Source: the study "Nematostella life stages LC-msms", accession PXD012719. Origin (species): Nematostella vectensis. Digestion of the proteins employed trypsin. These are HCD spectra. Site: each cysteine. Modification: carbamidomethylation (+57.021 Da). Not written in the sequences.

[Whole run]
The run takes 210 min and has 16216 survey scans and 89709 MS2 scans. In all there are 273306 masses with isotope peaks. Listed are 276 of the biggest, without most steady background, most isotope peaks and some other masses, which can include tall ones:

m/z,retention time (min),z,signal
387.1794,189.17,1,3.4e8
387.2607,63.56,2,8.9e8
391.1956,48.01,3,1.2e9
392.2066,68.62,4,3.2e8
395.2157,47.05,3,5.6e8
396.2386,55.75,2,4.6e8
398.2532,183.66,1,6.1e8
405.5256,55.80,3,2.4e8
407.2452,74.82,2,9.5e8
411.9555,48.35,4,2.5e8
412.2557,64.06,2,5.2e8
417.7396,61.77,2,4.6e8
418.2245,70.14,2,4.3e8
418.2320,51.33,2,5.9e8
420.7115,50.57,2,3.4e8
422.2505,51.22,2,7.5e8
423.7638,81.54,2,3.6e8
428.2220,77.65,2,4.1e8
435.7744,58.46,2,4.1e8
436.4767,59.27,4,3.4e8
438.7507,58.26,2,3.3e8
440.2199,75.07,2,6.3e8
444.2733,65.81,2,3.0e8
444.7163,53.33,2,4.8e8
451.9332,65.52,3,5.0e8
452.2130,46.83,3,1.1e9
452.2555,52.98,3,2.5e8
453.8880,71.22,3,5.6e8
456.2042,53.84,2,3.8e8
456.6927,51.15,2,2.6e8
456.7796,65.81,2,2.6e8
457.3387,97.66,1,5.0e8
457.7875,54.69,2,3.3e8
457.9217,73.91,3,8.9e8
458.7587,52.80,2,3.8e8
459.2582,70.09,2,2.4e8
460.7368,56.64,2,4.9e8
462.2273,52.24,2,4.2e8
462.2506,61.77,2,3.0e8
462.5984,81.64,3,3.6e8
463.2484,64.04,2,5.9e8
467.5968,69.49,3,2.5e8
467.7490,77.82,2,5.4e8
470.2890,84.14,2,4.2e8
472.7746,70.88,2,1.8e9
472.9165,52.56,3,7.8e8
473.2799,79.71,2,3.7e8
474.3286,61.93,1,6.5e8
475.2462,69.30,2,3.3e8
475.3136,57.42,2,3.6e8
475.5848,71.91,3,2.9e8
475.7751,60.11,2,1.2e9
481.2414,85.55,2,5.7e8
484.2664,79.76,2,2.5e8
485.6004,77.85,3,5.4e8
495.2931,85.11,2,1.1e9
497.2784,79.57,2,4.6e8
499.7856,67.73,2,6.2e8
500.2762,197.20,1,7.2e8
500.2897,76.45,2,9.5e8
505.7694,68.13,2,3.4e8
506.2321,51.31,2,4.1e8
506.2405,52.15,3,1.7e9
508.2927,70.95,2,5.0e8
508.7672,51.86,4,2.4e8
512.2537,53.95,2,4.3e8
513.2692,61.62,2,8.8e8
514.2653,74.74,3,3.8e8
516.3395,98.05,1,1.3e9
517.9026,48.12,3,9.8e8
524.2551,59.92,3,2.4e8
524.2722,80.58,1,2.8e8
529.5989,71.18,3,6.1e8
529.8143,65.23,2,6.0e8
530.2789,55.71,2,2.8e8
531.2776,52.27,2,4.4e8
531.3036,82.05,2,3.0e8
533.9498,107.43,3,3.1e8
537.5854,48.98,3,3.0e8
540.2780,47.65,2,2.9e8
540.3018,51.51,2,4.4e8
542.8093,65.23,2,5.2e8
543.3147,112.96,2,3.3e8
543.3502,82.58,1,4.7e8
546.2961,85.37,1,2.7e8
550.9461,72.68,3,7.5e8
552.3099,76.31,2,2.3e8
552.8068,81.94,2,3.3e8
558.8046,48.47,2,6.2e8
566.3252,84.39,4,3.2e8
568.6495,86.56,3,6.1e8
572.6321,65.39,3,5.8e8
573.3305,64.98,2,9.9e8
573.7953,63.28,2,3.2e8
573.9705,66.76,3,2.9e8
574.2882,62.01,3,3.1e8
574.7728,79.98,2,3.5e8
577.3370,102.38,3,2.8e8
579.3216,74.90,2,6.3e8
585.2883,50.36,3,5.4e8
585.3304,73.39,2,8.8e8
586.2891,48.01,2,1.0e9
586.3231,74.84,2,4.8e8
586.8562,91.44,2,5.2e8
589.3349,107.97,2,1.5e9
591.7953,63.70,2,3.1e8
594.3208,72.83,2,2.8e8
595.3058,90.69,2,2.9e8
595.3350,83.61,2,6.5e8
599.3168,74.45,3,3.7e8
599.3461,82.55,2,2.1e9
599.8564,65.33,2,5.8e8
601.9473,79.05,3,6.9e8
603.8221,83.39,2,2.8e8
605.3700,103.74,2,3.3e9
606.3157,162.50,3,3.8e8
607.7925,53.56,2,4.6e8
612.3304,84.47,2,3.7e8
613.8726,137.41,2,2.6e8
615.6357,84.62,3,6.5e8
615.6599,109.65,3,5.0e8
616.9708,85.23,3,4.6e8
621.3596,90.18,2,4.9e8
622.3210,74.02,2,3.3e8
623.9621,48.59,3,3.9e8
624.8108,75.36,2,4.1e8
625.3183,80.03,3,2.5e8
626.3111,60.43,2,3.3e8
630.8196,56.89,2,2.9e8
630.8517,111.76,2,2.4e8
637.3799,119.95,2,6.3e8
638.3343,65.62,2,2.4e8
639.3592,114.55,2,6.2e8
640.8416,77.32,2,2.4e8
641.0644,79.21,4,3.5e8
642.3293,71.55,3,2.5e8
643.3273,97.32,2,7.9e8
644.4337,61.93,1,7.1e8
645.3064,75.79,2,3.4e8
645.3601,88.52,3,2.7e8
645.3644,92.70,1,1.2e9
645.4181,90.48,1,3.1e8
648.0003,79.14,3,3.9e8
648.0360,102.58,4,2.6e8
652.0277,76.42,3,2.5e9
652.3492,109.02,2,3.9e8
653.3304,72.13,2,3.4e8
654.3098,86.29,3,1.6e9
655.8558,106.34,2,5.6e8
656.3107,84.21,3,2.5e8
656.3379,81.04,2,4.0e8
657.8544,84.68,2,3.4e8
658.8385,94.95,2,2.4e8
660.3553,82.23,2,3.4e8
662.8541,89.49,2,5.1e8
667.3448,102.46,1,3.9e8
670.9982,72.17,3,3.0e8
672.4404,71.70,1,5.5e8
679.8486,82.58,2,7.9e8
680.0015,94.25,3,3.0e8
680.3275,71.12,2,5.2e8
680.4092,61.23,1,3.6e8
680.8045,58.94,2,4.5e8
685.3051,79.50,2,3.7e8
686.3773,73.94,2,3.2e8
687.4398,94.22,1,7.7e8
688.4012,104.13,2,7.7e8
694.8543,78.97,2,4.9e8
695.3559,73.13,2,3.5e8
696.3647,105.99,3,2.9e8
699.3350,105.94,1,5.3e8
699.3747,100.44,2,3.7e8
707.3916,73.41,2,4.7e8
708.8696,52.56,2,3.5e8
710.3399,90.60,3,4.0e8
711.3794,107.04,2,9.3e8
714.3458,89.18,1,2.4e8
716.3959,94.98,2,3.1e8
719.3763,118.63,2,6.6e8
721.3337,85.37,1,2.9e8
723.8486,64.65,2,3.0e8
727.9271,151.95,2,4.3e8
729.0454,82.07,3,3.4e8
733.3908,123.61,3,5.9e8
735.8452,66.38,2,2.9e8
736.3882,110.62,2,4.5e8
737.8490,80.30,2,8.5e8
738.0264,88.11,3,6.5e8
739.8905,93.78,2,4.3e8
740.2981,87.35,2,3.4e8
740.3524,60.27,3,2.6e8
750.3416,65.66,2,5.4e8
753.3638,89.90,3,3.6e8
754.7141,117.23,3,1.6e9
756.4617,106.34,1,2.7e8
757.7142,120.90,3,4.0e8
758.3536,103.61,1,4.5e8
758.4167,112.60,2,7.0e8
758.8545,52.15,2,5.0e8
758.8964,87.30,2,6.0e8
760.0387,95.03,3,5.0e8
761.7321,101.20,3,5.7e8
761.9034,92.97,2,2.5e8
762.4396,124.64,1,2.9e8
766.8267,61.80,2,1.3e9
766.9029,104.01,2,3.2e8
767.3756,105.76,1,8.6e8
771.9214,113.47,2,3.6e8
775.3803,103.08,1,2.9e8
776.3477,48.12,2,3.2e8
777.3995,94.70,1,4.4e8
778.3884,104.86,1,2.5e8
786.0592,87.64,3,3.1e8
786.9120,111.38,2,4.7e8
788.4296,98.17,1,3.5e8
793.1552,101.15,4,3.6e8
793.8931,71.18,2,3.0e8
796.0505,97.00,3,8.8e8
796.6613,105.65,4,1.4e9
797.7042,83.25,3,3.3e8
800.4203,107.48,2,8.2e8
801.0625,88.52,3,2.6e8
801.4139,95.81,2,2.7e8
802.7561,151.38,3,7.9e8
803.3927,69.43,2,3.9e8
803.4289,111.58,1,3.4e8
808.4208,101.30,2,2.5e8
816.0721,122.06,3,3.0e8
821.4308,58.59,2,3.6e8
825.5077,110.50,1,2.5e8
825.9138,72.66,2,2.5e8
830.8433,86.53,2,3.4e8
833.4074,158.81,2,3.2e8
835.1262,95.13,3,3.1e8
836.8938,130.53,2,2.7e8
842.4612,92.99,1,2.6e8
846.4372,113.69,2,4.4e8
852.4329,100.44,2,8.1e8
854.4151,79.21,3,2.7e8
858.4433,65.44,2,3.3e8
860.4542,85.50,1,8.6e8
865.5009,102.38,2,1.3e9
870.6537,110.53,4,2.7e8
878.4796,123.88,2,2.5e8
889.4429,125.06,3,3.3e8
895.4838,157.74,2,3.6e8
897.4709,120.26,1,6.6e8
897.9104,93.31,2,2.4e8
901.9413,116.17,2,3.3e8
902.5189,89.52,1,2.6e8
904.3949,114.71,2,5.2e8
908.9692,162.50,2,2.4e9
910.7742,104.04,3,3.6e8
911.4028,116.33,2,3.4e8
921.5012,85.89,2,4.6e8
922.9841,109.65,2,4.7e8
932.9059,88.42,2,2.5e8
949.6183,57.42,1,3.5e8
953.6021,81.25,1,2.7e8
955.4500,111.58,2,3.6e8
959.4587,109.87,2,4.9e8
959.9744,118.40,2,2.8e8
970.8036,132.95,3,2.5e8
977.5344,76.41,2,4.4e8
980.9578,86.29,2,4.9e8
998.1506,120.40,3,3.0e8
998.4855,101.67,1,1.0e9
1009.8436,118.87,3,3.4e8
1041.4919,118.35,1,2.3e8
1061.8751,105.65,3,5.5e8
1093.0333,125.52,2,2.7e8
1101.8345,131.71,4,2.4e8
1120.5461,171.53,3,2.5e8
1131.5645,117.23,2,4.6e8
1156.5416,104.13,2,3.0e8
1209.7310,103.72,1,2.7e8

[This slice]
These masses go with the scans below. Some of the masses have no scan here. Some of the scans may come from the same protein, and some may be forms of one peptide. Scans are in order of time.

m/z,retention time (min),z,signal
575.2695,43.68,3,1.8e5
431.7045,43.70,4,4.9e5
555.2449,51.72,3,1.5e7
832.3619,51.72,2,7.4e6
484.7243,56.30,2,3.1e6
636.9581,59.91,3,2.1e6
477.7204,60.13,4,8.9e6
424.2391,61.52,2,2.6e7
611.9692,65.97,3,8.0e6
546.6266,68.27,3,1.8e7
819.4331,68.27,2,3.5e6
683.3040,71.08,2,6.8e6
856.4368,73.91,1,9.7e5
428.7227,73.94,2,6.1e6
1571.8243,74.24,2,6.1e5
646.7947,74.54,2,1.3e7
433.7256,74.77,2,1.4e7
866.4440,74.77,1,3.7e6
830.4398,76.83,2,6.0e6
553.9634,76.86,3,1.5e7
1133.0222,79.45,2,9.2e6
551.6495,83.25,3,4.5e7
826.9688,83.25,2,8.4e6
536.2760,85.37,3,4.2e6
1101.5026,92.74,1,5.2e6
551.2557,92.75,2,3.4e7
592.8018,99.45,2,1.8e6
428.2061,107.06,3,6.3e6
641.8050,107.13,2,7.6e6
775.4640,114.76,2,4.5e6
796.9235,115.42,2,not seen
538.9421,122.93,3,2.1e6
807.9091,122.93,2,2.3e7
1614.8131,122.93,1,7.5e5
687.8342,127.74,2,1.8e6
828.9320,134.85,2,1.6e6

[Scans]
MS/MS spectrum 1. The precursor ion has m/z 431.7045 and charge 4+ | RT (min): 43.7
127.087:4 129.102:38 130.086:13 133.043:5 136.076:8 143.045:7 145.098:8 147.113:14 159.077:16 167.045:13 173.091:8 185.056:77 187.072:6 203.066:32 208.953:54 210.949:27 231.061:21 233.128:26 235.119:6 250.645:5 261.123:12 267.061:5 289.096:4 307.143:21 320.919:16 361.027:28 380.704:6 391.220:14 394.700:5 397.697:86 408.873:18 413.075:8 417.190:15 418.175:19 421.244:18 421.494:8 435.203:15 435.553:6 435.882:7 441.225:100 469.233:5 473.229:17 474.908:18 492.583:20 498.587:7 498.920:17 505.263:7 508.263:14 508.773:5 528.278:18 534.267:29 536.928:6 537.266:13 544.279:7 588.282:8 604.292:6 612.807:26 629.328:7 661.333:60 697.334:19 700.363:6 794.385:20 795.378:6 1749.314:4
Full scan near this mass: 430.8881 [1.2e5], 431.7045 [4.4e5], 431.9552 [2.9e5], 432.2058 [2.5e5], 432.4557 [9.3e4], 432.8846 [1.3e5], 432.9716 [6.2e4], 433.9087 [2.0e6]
Suggested sequence: DDATPHRHPYVQCK (very high)
Protein: Uncharacterized protein (NEMVEDRAFT_v1g245535, A7SIT4)
Peaks accounted for:
y10(3+) 441.225
y6(2+) 397.697
y10(2+) 661.333
y1-H2O 129.102
a2 203.066
y4 534.267
y9(2+) 612.807
PY-CO internal 233.128
y2 307.143
b2 231.061
y6 794.385
y3-NH3 418.175
y5 697.334
y9(3+) 408.873
y11(3+) 474.908
PHRH internal 528.278
b12(3+) 473.229
DA-CO internal 159.077
y3-H2O 417.190
y3 435.203
y1 147.113
PHR internal 391.220
y1-NH3 130.086
PY internal 261.123
AT internal 173.091
immonium Y 136.076
AT-CO internal 145.098
y8(2+) 544.279
y12(3+) 498.587
DA internal 187.072
y9-NH3(2+) 604.292
PH internal 235.119
y13(3+) 536.928
immonium C(cam) 133.043
QC internal 289.096

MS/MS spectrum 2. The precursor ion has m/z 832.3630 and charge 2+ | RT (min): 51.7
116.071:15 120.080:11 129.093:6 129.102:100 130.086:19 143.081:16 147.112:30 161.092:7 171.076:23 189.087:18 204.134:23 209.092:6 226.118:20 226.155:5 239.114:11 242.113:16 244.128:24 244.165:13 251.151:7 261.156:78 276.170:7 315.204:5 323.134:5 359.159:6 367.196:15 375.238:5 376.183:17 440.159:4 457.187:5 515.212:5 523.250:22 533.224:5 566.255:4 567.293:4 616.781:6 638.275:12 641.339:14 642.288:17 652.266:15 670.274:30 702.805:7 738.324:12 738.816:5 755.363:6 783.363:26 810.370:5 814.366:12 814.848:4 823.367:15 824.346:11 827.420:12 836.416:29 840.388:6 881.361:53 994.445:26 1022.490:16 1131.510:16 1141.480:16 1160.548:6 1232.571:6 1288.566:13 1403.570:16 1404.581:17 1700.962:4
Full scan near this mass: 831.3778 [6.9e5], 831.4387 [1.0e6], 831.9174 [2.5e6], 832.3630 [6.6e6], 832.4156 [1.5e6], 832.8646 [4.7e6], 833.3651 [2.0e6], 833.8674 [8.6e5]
Suggested sequence: STAGDTHLGGEDFDNK (very high)
Protein: Uncharacterized protein (NEMVEDRAFT_v1g189485, A7SG65)
Peaks accounted for:
y1-H2O 129.102
y2 261.156
y8 881.361
y1 147.112
b7 670.274
y9 994.445
b8 783.363
y2-NH3 244.128
b2-H2O 171.076
y4 523.250
y1-NH3 130.086
b2 189.087
b14 M+1 1404.581
y3 376.183
a7 642.288
b3-H2O 242.113
y10 1131.510
b12 1141.480
b14 1403.570
b7-H2O 652.266
precursor-H2O(2+) 823.367
y5 638.275
y14(2+) 738.324
y7 824.346
immonium F 120.080
TH internal 239.114
a2 161.092
y13(2+) 702.805
HL internal 251.151
a8 755.363
y11 1232.571
b9 840.388
y11(2+) 616.781
y3-NH3 359.159
b6 533.224
b6-H2O 515.212
y10(2+) 566.255
Apparently also in the isolation window: FKVEHWPKEDYGK, 2+, precursor 831.92. Ions: y2 204.134, b2 276.170, y3 367.196, b3 375.238, b5 641.339, b6 827.420, y7 836.416, y8 1022.490

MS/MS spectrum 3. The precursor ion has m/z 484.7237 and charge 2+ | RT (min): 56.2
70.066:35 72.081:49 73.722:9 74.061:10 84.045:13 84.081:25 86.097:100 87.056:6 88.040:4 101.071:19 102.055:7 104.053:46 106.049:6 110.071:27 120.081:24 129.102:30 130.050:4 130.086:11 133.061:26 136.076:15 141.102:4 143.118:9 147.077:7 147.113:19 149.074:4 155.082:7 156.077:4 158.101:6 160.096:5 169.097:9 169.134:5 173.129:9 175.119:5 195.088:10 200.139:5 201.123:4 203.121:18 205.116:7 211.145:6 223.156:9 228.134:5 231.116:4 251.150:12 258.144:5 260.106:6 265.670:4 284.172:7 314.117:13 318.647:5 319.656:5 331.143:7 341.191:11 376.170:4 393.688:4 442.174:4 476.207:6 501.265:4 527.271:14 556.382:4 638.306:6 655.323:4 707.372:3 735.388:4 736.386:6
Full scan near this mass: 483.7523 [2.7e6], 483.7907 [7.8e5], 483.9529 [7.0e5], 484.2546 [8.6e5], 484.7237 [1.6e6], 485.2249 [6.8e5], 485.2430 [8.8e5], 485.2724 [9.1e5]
Suggested sequence: (-17.03)-QAMQWGHK (very high)
Protein: Uncharacterized protein (NEMVEDRAFT_v1g205964, A7S2X9)
Peaks accounted for:
immonium M 104.053
y1-H2O 129.102
immonium H 110.071
immonium K-NH3 84.081
immonium Q 101.071
y1 147.113
y4 527.271
a1 84.045
b3 314.117
y1-NH3 130.086
y3 341.191
y2 284.172
a2 155.082
AMQ internal 331.143
y5-NH3 638.306
precursor-NH3(2+) 476.207
y5-NH3(2+) 319.656
y6(2+) 393.688
b4 442.174
y5 655.323

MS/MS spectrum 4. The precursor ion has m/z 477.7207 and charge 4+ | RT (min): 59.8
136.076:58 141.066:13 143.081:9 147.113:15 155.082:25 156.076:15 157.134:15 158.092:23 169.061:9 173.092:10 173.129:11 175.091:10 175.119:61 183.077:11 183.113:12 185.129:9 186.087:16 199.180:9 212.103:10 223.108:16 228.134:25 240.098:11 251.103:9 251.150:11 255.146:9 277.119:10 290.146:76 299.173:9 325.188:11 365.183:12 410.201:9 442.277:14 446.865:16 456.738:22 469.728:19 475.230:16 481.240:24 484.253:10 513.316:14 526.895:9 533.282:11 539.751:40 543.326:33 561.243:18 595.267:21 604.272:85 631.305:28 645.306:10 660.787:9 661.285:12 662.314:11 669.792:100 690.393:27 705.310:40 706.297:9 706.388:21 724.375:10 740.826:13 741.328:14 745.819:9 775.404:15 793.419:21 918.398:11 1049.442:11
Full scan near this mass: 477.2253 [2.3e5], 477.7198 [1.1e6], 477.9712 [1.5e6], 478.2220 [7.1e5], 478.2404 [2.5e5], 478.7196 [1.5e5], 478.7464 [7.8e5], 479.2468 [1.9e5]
Suggested sequence: EALNAAMEEEMKRDDR (very high)
Protein: Pyruvate dehydrogenase E1 component subunit beta (NEMVEDRAFT_v1g236978, A7S6S9)
Peaks accounted for:
y10(2+) 669.792
y9(2+) 604.272
y2 290.146
y1 175.119
y11(2+) 705.310
y8(2+) 539.751
LN internal 228.134
b5-H2O 481.240
y1-NH3 158.092
y9-H2O(2+) 595.267
y7(2+) 475.230
NA internal 186.087
y10(3+) 446.865
AL-CO internal 157.134
y12(2+) M+1 741.328
y12(2+) 740.826
y10-NH3(2+) 661.285
b2-H2O 183.077
a2 173.092
y10-H2O(2+) 660.787
ALN internal 299.173
AL internal 185.129
AA internal 143.081
b4-H2O 410.201

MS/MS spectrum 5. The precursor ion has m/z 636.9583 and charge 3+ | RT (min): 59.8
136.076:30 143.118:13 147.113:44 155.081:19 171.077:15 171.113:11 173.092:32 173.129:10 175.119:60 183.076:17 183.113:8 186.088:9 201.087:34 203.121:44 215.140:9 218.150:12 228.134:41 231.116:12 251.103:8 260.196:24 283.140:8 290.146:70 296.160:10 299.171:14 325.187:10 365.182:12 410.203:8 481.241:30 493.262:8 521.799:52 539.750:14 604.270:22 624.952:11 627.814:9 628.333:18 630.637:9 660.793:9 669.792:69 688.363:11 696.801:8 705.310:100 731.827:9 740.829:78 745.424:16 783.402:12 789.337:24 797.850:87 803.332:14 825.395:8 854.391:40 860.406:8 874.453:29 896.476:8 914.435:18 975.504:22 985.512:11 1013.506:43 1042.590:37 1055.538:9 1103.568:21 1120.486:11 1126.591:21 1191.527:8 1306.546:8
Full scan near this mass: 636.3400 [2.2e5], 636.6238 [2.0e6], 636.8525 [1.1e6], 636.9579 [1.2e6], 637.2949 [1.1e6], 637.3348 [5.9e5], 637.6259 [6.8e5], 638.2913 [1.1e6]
Suggested sequence: EALNAAMEEEMKRDDR with an M+1 precursor (very high)
Protein: Pyruvate dehydrogenase E1 component subunit beta (NEMVEDRAFT_v1g236978, A7S6S9)
Peaks accounted for:
y11(2+) 705.310
y13(2+) 797.850
y12(2+) 740.829
y2 290.146
y10(2+) 669.792
y1 175.119
LN internal 228.134
y14(2+) 854.391
b2 201.087
a2 173.092
b5-H2O 481.241
y13-NH3(2+) 789.337
y9(2+) 604.270
b2-H2O 183.076
y8(2+) 539.750
ALN internal 299.171
b3-H2O 296.160
y12-H2O(2+) 731.827
y10-H2O(2+) 660.793
NA internal 186.088
b4-H2O 410.203
y11-NH3(2+) 696.801

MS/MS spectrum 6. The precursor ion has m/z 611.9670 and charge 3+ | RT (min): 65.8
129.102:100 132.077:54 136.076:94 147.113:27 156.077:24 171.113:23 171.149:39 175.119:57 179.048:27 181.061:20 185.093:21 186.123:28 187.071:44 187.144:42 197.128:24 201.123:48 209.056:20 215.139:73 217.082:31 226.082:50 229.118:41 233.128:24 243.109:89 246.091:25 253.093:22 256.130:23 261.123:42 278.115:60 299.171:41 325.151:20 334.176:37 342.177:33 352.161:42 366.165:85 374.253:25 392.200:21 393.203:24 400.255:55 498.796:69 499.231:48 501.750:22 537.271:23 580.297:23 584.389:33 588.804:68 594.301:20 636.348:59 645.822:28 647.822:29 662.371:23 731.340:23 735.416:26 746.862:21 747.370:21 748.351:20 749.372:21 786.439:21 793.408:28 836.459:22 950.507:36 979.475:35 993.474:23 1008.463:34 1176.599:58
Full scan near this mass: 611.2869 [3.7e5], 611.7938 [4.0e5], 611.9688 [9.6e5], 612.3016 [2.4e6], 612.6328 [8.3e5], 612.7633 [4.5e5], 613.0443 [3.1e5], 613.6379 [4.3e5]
Suggested sequence: NQVAMNPENTVFDAKR (very high)
Protein: Uncharacterized protein (NEMVEDRAFT_v1g189485, A7SG65)
Peaks accounted for:
b2 243.109
y10(2+) 588.804
y5 636.348
y10 1176.599
y1 175.119
b2-NH3 226.082
QVA internal 299.171
y8 950.507
b3 342.177
y11(2+) 645.822
y6 735.416
y3 374.253
y10-NH3(2+) 580.297
y7 836.459
y13(2+) M+1 747.370
y13(2+) 746.862
b3-NH3 325.151

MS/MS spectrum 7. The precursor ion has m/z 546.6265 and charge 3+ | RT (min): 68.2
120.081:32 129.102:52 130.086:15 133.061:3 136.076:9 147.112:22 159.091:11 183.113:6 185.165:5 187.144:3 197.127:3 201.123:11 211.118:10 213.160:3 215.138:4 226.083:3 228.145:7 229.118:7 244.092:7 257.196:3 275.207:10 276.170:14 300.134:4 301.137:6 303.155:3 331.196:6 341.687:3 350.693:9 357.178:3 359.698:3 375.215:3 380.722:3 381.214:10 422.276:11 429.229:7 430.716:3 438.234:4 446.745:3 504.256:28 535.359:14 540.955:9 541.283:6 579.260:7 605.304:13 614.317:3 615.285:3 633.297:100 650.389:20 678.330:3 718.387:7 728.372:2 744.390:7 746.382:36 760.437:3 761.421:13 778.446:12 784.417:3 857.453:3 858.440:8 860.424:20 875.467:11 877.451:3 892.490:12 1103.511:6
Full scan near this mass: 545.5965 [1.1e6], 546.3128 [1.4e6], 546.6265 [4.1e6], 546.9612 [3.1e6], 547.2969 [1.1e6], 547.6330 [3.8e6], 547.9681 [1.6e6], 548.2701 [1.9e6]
Suggested sequence: ARFEELNQDLFKK (very high)
Protein: Uncharacterized protein (NEMVEDRAFT_v1g189485, A7SG65)
Peaks accounted for:
b5 633.297
y1-H2O 129.102
b6 746.382
immonium F 120.081
b4 504.256
y1 147.112
b7 860.424
y5 650.389
y1-NH3 130.086
FK internal 276.170
y4 535.359
a5 605.304
y6-NH3 761.421
y7 892.490
y6 778.446
y3 422.276
y7-NH3 875.467
DL-CO internal 201.123
y6-NH3(2+) 381.214
y2 275.207
b2-NH3 211.118
precursor-NH3(3+) 540.955
QD internal 244.092
b2 228.145
a6 718.387
DL internal 229.118
b9 1103.511
y7-NH3(2+) 438.234
b7(2+) 430.716
b3 375.215
b5-H2O 615.285
y2-H2O 257.196
ELN internal 357.178
y7(2+) 446.745
y6-H2O(2+) 380.722
y6-H2O 760.437
b6-H2O 728.372

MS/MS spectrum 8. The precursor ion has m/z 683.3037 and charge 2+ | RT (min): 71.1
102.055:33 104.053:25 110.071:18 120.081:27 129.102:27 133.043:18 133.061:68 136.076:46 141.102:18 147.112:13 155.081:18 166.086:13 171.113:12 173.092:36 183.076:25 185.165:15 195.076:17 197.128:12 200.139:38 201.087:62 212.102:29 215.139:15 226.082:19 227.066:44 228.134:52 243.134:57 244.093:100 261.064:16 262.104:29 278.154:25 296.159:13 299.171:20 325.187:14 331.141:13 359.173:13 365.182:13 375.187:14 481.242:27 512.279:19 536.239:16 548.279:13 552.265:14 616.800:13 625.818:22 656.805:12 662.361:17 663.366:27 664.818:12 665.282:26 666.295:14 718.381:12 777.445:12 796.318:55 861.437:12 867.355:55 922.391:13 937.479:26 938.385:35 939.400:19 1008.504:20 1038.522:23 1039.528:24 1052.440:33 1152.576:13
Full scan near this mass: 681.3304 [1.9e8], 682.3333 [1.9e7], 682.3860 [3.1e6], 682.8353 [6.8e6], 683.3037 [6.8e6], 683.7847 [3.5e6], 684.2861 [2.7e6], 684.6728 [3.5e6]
Suggested sequence: EALNAAMEEEMK (very high)
Protein: Pyruvate dehydrogenase E1 component subunit beta (NEMVEDRAFT_v1g236978, A7S6S9)
Peaks accounted for:
b2 201.087
y7 867.355
y6 796.318
a2 173.092
y8 938.385
a1 102.055
y9 1052.440
b5-H2O 481.242
y1-H2O 129.102
y5 665.282
b2-H2O 183.076
y2 278.154
immonium M 104.053
ALN internal 299.171
y4 536.239
b3-H2O 296.159
y1 147.112

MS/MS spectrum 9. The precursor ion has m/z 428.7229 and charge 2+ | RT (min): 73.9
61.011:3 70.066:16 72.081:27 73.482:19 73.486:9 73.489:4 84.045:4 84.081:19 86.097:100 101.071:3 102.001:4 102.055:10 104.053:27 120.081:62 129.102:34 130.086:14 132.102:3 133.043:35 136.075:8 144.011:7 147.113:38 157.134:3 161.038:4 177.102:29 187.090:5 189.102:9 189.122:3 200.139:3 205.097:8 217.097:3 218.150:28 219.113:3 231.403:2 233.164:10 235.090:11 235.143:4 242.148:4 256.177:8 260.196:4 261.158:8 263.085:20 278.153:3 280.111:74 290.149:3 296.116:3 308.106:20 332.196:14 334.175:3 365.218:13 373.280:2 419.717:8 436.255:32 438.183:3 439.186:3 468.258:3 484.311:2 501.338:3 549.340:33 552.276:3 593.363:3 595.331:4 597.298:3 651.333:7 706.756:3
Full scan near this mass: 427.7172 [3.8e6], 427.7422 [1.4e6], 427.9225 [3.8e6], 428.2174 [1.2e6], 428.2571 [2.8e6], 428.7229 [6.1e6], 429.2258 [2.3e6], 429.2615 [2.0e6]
Suggested sequence: CFIAFAK (very high)
Protein: Uncharacterized protein (NEMVEDRAFT_v1g245535, A7SIT4)
Peaks accounted for:
immonium L/I 86.097
a2 280.111
immonium F 120.081
y1 147.113
a1 133.043
y1-H2O 129.102
y5 549.340
y4 436.255
y2 218.150
b2 308.106
immonium K-NH3 84.081
FIA internal 332.196
y1-NH3 130.086
y3 365.218
FI-CO internal 233.164
FI internal 261.158
precursor-H2O(2+) 419.717
AF internal 219.113
y2-H2O 200.139
AFA internal 290.149

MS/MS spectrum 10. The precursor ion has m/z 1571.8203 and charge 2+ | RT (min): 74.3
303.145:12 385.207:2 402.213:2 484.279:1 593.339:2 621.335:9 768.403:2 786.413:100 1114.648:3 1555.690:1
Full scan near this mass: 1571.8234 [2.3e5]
Suggested sequence: VEKIDDSVQLMLLKVLNHDYNDIPEAK with an M+3 precursor (very low); VEKIDDSVQLMLLKVLN(+0.98)HDYNDIPEAK with an M+2 precursor (very low); VEKIDDSVQLMLLKVLNHDYN(+0.98)DIPEAK with an M+2 precursor (very low)
Protein: phenylalanine--tRNA ligase (NEMVEDRAFT_v1g172762, A7SP79), if the peptide is right
Peaks accounted for (best match):
y7 786.413
y7-H2O 768.403

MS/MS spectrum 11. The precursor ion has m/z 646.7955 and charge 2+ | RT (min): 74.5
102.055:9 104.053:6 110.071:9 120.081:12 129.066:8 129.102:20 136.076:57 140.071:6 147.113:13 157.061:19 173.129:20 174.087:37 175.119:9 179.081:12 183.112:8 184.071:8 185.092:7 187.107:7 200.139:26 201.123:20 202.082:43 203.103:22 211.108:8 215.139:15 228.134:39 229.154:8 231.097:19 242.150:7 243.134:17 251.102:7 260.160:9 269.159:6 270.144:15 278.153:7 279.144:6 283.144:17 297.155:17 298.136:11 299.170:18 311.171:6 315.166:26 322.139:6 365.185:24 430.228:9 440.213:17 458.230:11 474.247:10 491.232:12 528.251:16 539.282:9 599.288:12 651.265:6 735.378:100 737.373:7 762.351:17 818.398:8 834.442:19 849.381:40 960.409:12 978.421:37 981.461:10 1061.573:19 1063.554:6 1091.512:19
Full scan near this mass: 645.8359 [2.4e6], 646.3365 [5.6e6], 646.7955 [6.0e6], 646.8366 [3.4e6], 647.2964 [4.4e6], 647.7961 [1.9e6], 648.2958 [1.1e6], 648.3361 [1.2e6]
Suggested sequence: NSLESYAYSMK (very high)
Protein: Uncharacterized protein (NEMVEDRAFT_v1g189485, A7SG65)
Peaks accounted for:
immonium Y 136.076
b2 202.082
y7 849.381
a2 174.087
y8 978.421
b3 315.166
y3 365.185
y1-H2O 129.102
y9 1091.512
b3-H2O 297.155
y6 762.351
y4 528.251
y1 147.113
y5 599.288
y8-H2O 960.409
b3-NH3 298.136
immonium E 102.055
b2-H2O 184.071
y2 278.153
immonium M 104.053
SYA internal 322.139

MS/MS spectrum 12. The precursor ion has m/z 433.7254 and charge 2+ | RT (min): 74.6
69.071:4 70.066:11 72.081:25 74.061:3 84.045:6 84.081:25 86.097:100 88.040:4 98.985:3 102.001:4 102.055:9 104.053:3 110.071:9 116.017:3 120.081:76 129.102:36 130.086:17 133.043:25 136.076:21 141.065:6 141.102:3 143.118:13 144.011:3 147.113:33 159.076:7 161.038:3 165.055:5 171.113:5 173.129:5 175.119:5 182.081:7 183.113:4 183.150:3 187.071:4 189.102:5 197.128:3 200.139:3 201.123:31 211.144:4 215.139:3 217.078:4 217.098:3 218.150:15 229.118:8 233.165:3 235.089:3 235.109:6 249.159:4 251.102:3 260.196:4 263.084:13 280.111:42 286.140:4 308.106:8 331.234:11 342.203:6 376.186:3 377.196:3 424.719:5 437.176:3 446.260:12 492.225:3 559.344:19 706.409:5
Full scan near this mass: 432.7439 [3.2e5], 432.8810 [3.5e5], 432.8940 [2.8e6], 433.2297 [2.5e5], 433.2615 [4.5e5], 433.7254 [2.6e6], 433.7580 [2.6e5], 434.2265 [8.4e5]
Suggested sequence: CFIDLAK (very high)
Protein: Uncharacterized protein (NEMVEDRAFT_v1g245535, A7SIT4)
Peaks accounted for:
immonium L/I 86.097
immonium F 120.081
a2 280.111
y1-H2O 129.102
y1 147.113
y2-NH3 201.123
immonium K-NH3 84.081
a1 133.043
y5 559.344
y1-NH3 130.086
y2 218.150
y4 446.260
y3 331.234
ID internal 229.118
b2 308.106
IDL internal 342.203
y6 706.409
precursor-H2O(2+) 424.719
immonium D 88.040
FID internal 376.186
y2-H2O 200.139

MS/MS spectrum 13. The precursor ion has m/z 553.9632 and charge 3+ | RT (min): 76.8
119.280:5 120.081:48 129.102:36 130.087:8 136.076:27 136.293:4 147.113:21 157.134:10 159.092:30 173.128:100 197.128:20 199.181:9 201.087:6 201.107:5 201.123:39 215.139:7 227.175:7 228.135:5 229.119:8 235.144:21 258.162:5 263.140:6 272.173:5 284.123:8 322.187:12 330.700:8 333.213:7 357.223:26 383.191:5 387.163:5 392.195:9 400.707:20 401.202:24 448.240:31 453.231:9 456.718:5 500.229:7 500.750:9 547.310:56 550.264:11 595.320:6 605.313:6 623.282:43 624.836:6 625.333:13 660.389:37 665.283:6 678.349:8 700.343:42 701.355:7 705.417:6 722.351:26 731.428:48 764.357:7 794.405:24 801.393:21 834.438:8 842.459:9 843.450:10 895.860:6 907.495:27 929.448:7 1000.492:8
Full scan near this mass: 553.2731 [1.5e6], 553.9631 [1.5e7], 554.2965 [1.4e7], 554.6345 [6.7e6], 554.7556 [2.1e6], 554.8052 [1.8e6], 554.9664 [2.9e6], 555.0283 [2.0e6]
Suggested sequence: SIRPMDTQAIVDSVK (very high)
Protein: Pyruvate dehydrogenase E1 component subunit beta (NEMVEDRAFT_v1g236978, A7S6S9)
Peaks accounted for:
a2 173.128
y5 547.310
y7 731.428
b6 700.343
b2 201.123
y6 660.389
y1-H2O 129.102
y4 448.240
b3 357.223
b7(2+) 401.202
b7 801.393
y1 147.113
y6-NH3(2+) 322.187
b9(2+) 500.750
y8-NH3 842.459
b7-H2O(2+) 392.195
b9 1000.492
y1-NH3 130.087
y6(2+) 330.700
RPMD internal 500.229
b8 929.448
y3 333.213
b8-NH3(2+) 456.718

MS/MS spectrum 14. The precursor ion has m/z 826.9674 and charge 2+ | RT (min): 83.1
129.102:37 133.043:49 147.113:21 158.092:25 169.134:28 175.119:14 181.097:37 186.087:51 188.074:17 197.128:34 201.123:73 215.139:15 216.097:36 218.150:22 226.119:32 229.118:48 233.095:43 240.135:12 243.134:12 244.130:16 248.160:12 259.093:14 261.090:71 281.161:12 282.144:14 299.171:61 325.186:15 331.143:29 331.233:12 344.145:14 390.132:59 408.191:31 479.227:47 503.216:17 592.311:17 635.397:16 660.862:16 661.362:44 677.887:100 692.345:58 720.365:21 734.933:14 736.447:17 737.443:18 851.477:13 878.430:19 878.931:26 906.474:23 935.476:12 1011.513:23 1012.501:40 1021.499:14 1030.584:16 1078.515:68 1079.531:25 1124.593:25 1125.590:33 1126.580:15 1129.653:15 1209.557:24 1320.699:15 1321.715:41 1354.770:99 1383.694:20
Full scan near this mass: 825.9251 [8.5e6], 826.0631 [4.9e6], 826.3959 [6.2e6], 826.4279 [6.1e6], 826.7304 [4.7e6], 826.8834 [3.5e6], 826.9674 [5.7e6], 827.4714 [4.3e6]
Suggested sequence: NALPQVENIVNSVKK (high)
Protein: Pyruvate dehydrogenase E1 component subunit beta (NEMVEDRAFT_v1g236978, A7S6S9)
Peaks accounted for:
y12(2+) 677.887
y12 1354.770
b3 299.171
b2 186.087
y1-H2O 129.102
a2 158.092
y1 147.113
y9 1030.584
PQV internal 325.186
y10 1129.653
b3-NH3 282.144
b3-H2O 281.161

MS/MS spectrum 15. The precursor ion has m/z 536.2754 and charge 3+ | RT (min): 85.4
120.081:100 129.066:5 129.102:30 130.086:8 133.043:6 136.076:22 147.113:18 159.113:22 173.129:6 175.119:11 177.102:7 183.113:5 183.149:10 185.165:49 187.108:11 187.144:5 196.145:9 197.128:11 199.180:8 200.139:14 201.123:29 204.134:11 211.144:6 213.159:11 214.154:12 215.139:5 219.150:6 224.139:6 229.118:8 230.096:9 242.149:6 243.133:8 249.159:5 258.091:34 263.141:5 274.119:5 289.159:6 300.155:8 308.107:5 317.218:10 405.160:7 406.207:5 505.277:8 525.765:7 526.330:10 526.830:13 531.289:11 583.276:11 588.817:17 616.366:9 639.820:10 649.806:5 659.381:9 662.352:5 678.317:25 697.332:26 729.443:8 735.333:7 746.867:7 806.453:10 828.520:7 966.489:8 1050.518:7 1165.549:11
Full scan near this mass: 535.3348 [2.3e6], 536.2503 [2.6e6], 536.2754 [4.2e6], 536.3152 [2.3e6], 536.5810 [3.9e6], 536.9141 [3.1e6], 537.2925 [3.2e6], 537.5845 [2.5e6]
Suggested sequence: LVDIDDEFKENLR with an M+1 precursor (very high)
Protein: GB1/RHD3-type G domain-containing protein (NEMVEDRAFT_v1g99345, A7RZT7)
Peaks accounted for:
immonium F 120.081
a2 185.165
y11(2+) 697.332
y9(2+) 583.276
y1 175.119
y4 531.289
y9 1165.549
b2 213.159
y10(2+) 639.820
y6 806.453
y5 659.381
y12(2+) 746.867
y8 1050.518
y8(2+) 525.765

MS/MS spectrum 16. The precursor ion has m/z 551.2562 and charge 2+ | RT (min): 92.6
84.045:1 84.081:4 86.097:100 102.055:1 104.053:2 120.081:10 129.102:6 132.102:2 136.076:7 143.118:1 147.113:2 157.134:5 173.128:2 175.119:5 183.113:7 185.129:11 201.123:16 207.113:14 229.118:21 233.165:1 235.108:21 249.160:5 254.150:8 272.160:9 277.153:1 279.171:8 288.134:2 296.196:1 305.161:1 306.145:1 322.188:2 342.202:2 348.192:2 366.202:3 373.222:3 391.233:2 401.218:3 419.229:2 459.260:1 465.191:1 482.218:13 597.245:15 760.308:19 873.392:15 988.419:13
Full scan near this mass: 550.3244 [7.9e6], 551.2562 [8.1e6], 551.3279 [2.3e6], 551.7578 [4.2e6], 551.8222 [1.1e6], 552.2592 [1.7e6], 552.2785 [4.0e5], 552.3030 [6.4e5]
Suggested sequence: IDLYDCFR (very high)
Protein: Uncharacterized protein (NEMVEDRAFT_v1g245535, A7SIT4)
Peaks accounted for:
immonium L/I 86.097
b2 229.118
y5 760.308
a2 201.123
y6 873.392
y4 597.245
y3 482.218
y7 988.419
immonium F 120.081
immonium Y 136.076
LY-CO internal 249.160
y1 175.119
b3 342.202
y2 322.188
y2-NH3 305.161
y3-NH3 465.191
LY internal 277.153

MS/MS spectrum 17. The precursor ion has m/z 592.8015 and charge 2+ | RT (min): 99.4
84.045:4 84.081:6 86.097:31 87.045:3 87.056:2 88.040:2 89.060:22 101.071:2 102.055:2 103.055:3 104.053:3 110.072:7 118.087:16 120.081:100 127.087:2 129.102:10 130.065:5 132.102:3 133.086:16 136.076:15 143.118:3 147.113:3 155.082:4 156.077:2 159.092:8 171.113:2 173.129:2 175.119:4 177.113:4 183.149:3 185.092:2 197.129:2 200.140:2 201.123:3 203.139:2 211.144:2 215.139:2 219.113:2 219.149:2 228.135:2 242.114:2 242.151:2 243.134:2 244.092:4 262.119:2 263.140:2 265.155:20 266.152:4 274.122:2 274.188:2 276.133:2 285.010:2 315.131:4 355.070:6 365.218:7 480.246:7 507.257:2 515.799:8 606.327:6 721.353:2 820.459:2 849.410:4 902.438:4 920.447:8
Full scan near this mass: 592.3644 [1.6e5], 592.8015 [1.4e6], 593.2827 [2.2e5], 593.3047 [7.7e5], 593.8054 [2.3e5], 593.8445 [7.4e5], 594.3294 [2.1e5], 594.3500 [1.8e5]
Suggested sequence: GPSPPAVDAGAFV (very high)
Protein: Uncharacterized protein (NEMVEDRAFT_v1g245535, A7SIT4)
Peaks accounted for:
immonium F 120.081
y2 265.155
y1 118.087
b11 920.447
PPAV internal 365.218
PPAVD internal 480.246
b7 606.327
b2 155.082
DAGA internal 315.131
b10 849.410
PPA internal 266.152
b11-H2O 902.438
DAG internal 244.092
AV-CO internal 143.118
b3 242.114
b8 721.353
immonium D 88.040
AV internal 171.113
AF internal 219.113
a2 127.087
PS internal 185.092
GAF internal 276.133
b6 507.257

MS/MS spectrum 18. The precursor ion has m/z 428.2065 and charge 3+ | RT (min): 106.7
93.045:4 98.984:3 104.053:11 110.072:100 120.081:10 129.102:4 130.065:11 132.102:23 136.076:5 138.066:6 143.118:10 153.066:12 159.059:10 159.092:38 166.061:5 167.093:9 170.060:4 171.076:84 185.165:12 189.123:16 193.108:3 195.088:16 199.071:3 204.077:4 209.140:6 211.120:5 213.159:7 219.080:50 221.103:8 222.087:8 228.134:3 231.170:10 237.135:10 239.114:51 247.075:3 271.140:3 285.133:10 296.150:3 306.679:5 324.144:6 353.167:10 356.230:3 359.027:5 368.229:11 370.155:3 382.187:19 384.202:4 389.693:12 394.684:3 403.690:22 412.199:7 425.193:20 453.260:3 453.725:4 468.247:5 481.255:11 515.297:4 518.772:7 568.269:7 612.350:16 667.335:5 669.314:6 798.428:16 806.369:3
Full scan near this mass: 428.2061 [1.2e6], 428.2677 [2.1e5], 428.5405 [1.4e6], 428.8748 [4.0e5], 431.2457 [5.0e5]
Suggested sequence: DMTHWPFHVI (very high)
Protein: Uncharacterized protein (NEMVEDRAFT_v1g189485, A7SG65)
Peaks accounted for:
immonium H 110.072
a2 219.080
immonium W 159.092
y1 132.102
THW internal 425.193
PFH internal 382.187
y5 612.350
y6 798.428
y3 368.229
PFHV internal 481.255
immonium M 104.053
immonium F 120.081
y2 231.170
y2-H2O 213.159
y8(2+) 518.772
HWPF internal 568.269
y7(2+) 468.247
y5(2+) 306.679
y4 515.297
FHV internal 384.202
b2 247.075
MTH internal 370.155

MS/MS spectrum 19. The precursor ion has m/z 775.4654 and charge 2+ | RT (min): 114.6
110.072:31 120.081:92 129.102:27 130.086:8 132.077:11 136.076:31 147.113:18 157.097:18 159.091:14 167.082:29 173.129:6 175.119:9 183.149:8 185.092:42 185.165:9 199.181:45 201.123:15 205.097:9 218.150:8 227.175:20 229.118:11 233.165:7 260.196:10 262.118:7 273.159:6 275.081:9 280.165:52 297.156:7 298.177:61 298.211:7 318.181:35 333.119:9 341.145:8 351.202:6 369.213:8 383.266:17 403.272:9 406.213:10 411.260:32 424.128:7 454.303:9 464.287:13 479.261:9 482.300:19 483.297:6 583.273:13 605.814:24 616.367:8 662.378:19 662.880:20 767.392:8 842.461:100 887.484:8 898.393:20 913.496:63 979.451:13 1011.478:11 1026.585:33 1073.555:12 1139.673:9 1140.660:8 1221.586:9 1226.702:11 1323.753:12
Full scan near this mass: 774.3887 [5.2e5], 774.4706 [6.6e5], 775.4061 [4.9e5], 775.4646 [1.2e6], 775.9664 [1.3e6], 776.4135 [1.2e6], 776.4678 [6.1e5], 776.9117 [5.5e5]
Suggested sequence: LIPSLLAPENLELK (very high)
Protein: GB1/RHD3-type G domain-containing protein (NEMVEDRAFT_v1g99345, A7RZT7)
Peaks accounted for:
y7 842.461
y8 913.496
IPS internal 298.177
IPS-H2O internal 280.165
a2 199.181
y9 1026.585
b4 411.260
y1-H2O 129.102
y12(2+) M+1 662.880
b2 227.175
y12(2+) 662.378
PSLLA internal 482.300
y1 147.113
a4 383.266
PENLE internal 583.273
y12 1323.753
y11 1226.702
y2 260.196
y10 1139.673
PEN internal 341.145
y1-NH3 130.086
y5 616.367
LLA internal 298.211

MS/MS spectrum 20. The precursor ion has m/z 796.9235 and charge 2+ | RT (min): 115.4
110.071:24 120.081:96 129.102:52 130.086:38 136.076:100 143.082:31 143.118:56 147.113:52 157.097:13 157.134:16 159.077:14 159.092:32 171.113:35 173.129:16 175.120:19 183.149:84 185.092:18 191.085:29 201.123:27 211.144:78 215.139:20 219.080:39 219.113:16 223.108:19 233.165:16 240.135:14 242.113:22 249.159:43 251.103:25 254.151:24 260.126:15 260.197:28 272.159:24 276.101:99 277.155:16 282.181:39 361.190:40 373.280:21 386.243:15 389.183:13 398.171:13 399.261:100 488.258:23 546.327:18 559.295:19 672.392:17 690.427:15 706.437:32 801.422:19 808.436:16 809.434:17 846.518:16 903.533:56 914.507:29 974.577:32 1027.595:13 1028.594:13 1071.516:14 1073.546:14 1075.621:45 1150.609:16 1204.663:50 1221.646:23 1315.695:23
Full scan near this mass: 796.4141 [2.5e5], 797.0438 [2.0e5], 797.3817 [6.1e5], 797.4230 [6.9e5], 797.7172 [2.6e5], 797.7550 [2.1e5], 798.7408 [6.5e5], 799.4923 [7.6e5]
Suggested sequence: SMGIETAGGVMSVLIK (very high)
Protein: Uncharacterized protein (NEMVEDRAFT_v1g189485, A7SG65)
Peaks accounted for:
b3 276.101
y9 903.533
y1 147.113
y1-H2O 129.102
y12 1204.663
y11 1075.621
a4 361.190
b2 219.080
y1-NH3 130.086
y10 974.577
a2 191.085
y2 260.197
y3 373.280
y8 846.518
y6 690.427
b4 389.183

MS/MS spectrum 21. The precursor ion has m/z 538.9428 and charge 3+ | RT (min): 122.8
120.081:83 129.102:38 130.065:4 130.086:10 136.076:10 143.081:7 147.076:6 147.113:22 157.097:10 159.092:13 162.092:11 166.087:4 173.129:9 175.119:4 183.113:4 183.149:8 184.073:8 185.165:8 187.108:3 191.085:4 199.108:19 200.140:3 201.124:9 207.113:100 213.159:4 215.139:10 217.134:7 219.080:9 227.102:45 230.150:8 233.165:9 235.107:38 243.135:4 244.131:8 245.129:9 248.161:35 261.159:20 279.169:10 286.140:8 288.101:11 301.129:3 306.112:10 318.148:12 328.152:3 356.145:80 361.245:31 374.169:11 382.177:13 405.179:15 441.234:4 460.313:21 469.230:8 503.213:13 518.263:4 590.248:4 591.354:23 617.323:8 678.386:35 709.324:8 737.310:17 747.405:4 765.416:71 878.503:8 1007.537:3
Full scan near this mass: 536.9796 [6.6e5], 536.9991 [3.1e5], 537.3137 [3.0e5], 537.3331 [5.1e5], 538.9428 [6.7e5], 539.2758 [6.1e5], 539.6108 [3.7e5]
Suggested sequence: SFFPEEISSMVLTK (very high)
Protein: Uncharacterized protein (NEMVEDRAFT_v1g189485, A7SG65)
Peaks accounted for:
a2 207.113
immonium F 120.081
PEE internal 356.145
y7 765.416
PE internal 227.102
y1-H2O 129.102
b2 235.107
y2 248.161
y6 678.386
y3 361.245
y5 591.354
y1 147.113
y4 460.313
PE-CO internal 199.108
b6 737.310
SSMV internal 405.179
FPEE internal 503.213
b3 382.177
SMV internal 318.148
FPE internal 374.169
SSM-H2O internal 288.101
LT internal 215.139
y1-NH3 130.086
SSM internal 306.112
FP internal 245.129
SM internal 219.080
IS internal 201.124
IS-CO internal 173.129
y11(2+) 617.323
PEEI internal 469.230
y2-H2O 230.150
y8 878.503
VL-CO internal 185.165
FP-CO internal 217.134
EI internal 243.135
y7-H2O 747.405
SM-CO internal 191.085
VL internal 213.159
IS-H2O internal 183.113
y9 1007.537

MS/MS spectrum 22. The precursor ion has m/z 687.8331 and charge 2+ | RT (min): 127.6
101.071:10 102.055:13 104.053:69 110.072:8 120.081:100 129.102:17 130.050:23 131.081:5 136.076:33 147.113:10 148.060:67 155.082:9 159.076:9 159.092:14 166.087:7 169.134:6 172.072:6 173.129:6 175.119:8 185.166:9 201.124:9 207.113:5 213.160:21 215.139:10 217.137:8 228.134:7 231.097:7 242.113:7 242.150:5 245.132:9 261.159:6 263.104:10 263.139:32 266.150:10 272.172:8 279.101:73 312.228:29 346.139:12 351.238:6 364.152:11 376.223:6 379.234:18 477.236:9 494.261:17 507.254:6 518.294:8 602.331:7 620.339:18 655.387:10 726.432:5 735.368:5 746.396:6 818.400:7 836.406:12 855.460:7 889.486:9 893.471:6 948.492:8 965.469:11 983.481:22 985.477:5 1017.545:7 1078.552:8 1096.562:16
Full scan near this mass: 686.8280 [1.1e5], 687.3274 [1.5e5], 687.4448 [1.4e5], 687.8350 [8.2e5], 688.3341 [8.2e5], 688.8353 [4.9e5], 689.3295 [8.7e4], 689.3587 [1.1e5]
Suggested sequence: GPSPPAIDTFLME (very high)
Protein: Uncharacterized protein (NEMVEDRAFT_v1g245535, A7SIT4)
Peaks accounted for:
immonium F 120.081
y2 279.101
immonium M 104.053
y1 148.060
y1-H2O 130.050
b10 983.481
b7 620.339
PPAI internal 379.234
PPAID internal 494.261
b11 1096.562
immonium E 102.055
b9 836.406
DTF-H2O internal 346.139
DTF internal 364.152
b10-H2O 965.469
PPA internal 266.150
LM internal 245.132
IDTF internal 477.236
b2 155.082
LM-CO internal 217.137
b11-H2O 1078.552
b3 242.113
b7-H2O 602.331
b9-H2O 818.400
FL internal 261.159
b6 507.254
b8 735.368

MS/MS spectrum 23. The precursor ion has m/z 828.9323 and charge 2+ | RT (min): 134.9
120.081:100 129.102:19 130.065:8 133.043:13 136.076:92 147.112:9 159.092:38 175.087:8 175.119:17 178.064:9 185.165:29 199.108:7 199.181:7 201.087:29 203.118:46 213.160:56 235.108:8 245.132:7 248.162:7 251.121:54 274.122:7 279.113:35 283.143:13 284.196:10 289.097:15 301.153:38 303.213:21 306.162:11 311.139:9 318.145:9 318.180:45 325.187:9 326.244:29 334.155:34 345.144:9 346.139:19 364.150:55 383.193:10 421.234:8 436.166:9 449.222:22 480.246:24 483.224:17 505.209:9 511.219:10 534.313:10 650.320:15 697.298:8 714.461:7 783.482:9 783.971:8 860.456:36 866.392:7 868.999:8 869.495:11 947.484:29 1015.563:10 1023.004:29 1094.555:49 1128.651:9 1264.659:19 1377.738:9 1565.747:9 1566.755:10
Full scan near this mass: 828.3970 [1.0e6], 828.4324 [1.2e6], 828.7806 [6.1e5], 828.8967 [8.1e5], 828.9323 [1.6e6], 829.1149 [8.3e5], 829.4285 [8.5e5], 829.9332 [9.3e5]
Suggested sequence: FMLGIFSPICLETK with an M+1 precursor (very high)
Protein: Uncharacterized protein (NEMVEDRAFT_v1g205964, A7S2X9)
Peaks accounted for:
immonium F 120.081
a2 251.121
y9 1094.555
GIF internal 318.180
y7 860.456
b2 279.113
y8 947.484
b4 449.222
y1-H2O 129.102
y11 1264.659
y5 650.320
immonium C(cam) 133.043
LGI internal 284.196
y1 147.112
y12 1377.738
y2 248.162

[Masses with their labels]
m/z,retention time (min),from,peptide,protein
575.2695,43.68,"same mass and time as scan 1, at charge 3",DDATPHRHPYVQCK,Uncharacterized protein (A7SIT4)
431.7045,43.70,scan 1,DDATPHRHPYVQCK,Uncharacterized protein (A7SIT4)
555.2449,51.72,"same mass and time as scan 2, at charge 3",STAGDTHLGGEDFDNK,Uncharacterized protein (A7SG65)
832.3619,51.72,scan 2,STAGDTHLGGEDFDNK,Uncharacterized protein (A7SG65)
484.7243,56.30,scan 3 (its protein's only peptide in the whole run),(-17.03)-QAMQWGHK,Uncharacterized protein (A7S2X9) (rests on one peptide)
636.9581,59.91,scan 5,EALNAAMEEEMKRDDR with an M+1 precursor,Pyruvate dehydrogenase E1 component subunit beta (A7S6S9)
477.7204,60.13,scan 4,EALNAAMEEEMKRDDR,Pyruvate dehydrogenase E1 component subunit beta (A7S6S9)
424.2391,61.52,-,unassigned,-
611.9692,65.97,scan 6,NQVAMNPENTVFDAKR,Uncharacterized protein (A7SG65)
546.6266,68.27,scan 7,ARFEELNQDLFKK,Uncharacterized protein (A7SG65)
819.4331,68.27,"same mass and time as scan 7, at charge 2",ARFEELNQDLFKK,Uncharacterized protein (A7SG65)
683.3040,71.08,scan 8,EALNAAMEEEMK,Pyruvate dehydrogenase E1 component subunit beta (A7S6S9)
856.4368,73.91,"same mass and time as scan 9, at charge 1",CFIAFAK,Uncharacterized protein (A7SIT4)
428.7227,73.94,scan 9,CFIAFAK,Uncharacterized protein (A7SIT4)
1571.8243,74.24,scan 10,VEKIDDSVQLMLLKVLNHDYNDIPEAK with an M+3 precursor (only a guess),"phenylalanine--tRNA ligase (A7SP79), if the peptide is right"
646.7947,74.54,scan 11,NSLESYAYSMK,Uncharacterized protein (A7SG65)
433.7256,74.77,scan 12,CFIDLAK,Uncharacterized protein (A7SIT4)
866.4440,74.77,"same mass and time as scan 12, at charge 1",CFIDLAK,Uncharacterized protein (A7SIT4)
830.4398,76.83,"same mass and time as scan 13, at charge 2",SIRPMDTQAIVDSVK,Pyruvate dehydrogenase E1 component subunit beta (A7S6S9)
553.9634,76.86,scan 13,SIRPMDTQAIVDSVK,Pyruvate dehydrogenase E1 component subunit beta (A7S6S9)
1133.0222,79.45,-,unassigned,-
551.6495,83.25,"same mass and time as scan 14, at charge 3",NALPQVENIVNSVKK,Pyruvate dehydrogenase E1 component subunit beta (A7S6S9)
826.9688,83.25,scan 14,NALPQVENIVNSVKK,Pyruvate dehydrogenase E1 component subunit beta (A7S6S9)
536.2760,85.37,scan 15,LVDIDDEFKENLR with an M+1 precursor,GB1/RHD3-type G domain-containing protein (A7RZT7)
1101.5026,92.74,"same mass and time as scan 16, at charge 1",IDLYDCFR,Uncharacterized protein (A7SIT4)
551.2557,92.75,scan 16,IDLYDCFR,Uncharacterized protein (A7SIT4)
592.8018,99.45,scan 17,GPSPPAVDAGAFV,Uncharacterized protein (A7SIT4)
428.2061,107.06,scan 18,DMTHWPFHVI,Uncharacterized protein (A7SG65)
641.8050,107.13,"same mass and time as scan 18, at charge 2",DMTHWPFHVI,Uncharacterized protein (A7SG65)
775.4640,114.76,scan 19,LIPSLLAPENLELK,GB1/RHD3-type G domain-containing protein (A7RZT7)
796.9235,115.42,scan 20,SMGIETAGGVMSVLIK,Uncharacterized protein (A7SG65)
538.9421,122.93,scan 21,SFFPEEISSMVLTK,Uncharacterized protein (A7SG65)
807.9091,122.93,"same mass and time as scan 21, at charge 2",SFFPEEISSMVLTK,Uncharacterized protein (A7SG65)
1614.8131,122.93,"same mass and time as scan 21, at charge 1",SFFPEEISSMVLTK,Uncharacterized protein (A7SG65)
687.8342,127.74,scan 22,GPSPPAIDTFLME,Uncharacterized protein (A7SIT4)
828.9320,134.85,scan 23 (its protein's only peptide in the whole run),FMLGIFSPICLETK with an M+1 precursor,Uncharacterized protein (A7S2X9) (rests on one peptide)

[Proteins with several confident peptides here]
- Scans 1, 9, 12, 16, 17 and 22: 6 peptides of Uncharacterized protein (NEMVEDRAFT_v1g245535, A7SIT4). These scans cover residues 54-66, 139-145, 161-182, 244-256 and 333-339 of its 347 residues.
- Scans 2, 6, 7, 11, 18, 20 and 21: 7 peptides of Uncharacterized protein (NEMVEDRAFT_v1g189485, A7SG65). These scans cover residues 57-72, 86-95, 113-126, 221-236, 300-312, 402-417 and 542-552 of its 655 residues.
- Scans 3 and 23: 2 peptides of Uncharacterized protein (NEMVEDRAFT_v1g205964, A7S2X9). These scans cover residues 166-173 and 416-429 of its 471 residues.
- Scans 4, 5, 8, 13 and 14: 4 peptides of Pyruvate dehydrogenase E1 component subunit beta (NEMVEDRAFT_v1g236978, A7S6S9). These scans cover residues 41-56, 274-288 and 345-359 of its 364 residues.
- Scans 15 and 19: 2 peptides of GB1/RHD3-type G domain-containing protein (NEMVEDRAFT_v1g99345, A7RZT7). These scans cover residues 259-271 and 273-286 of its 514 residues.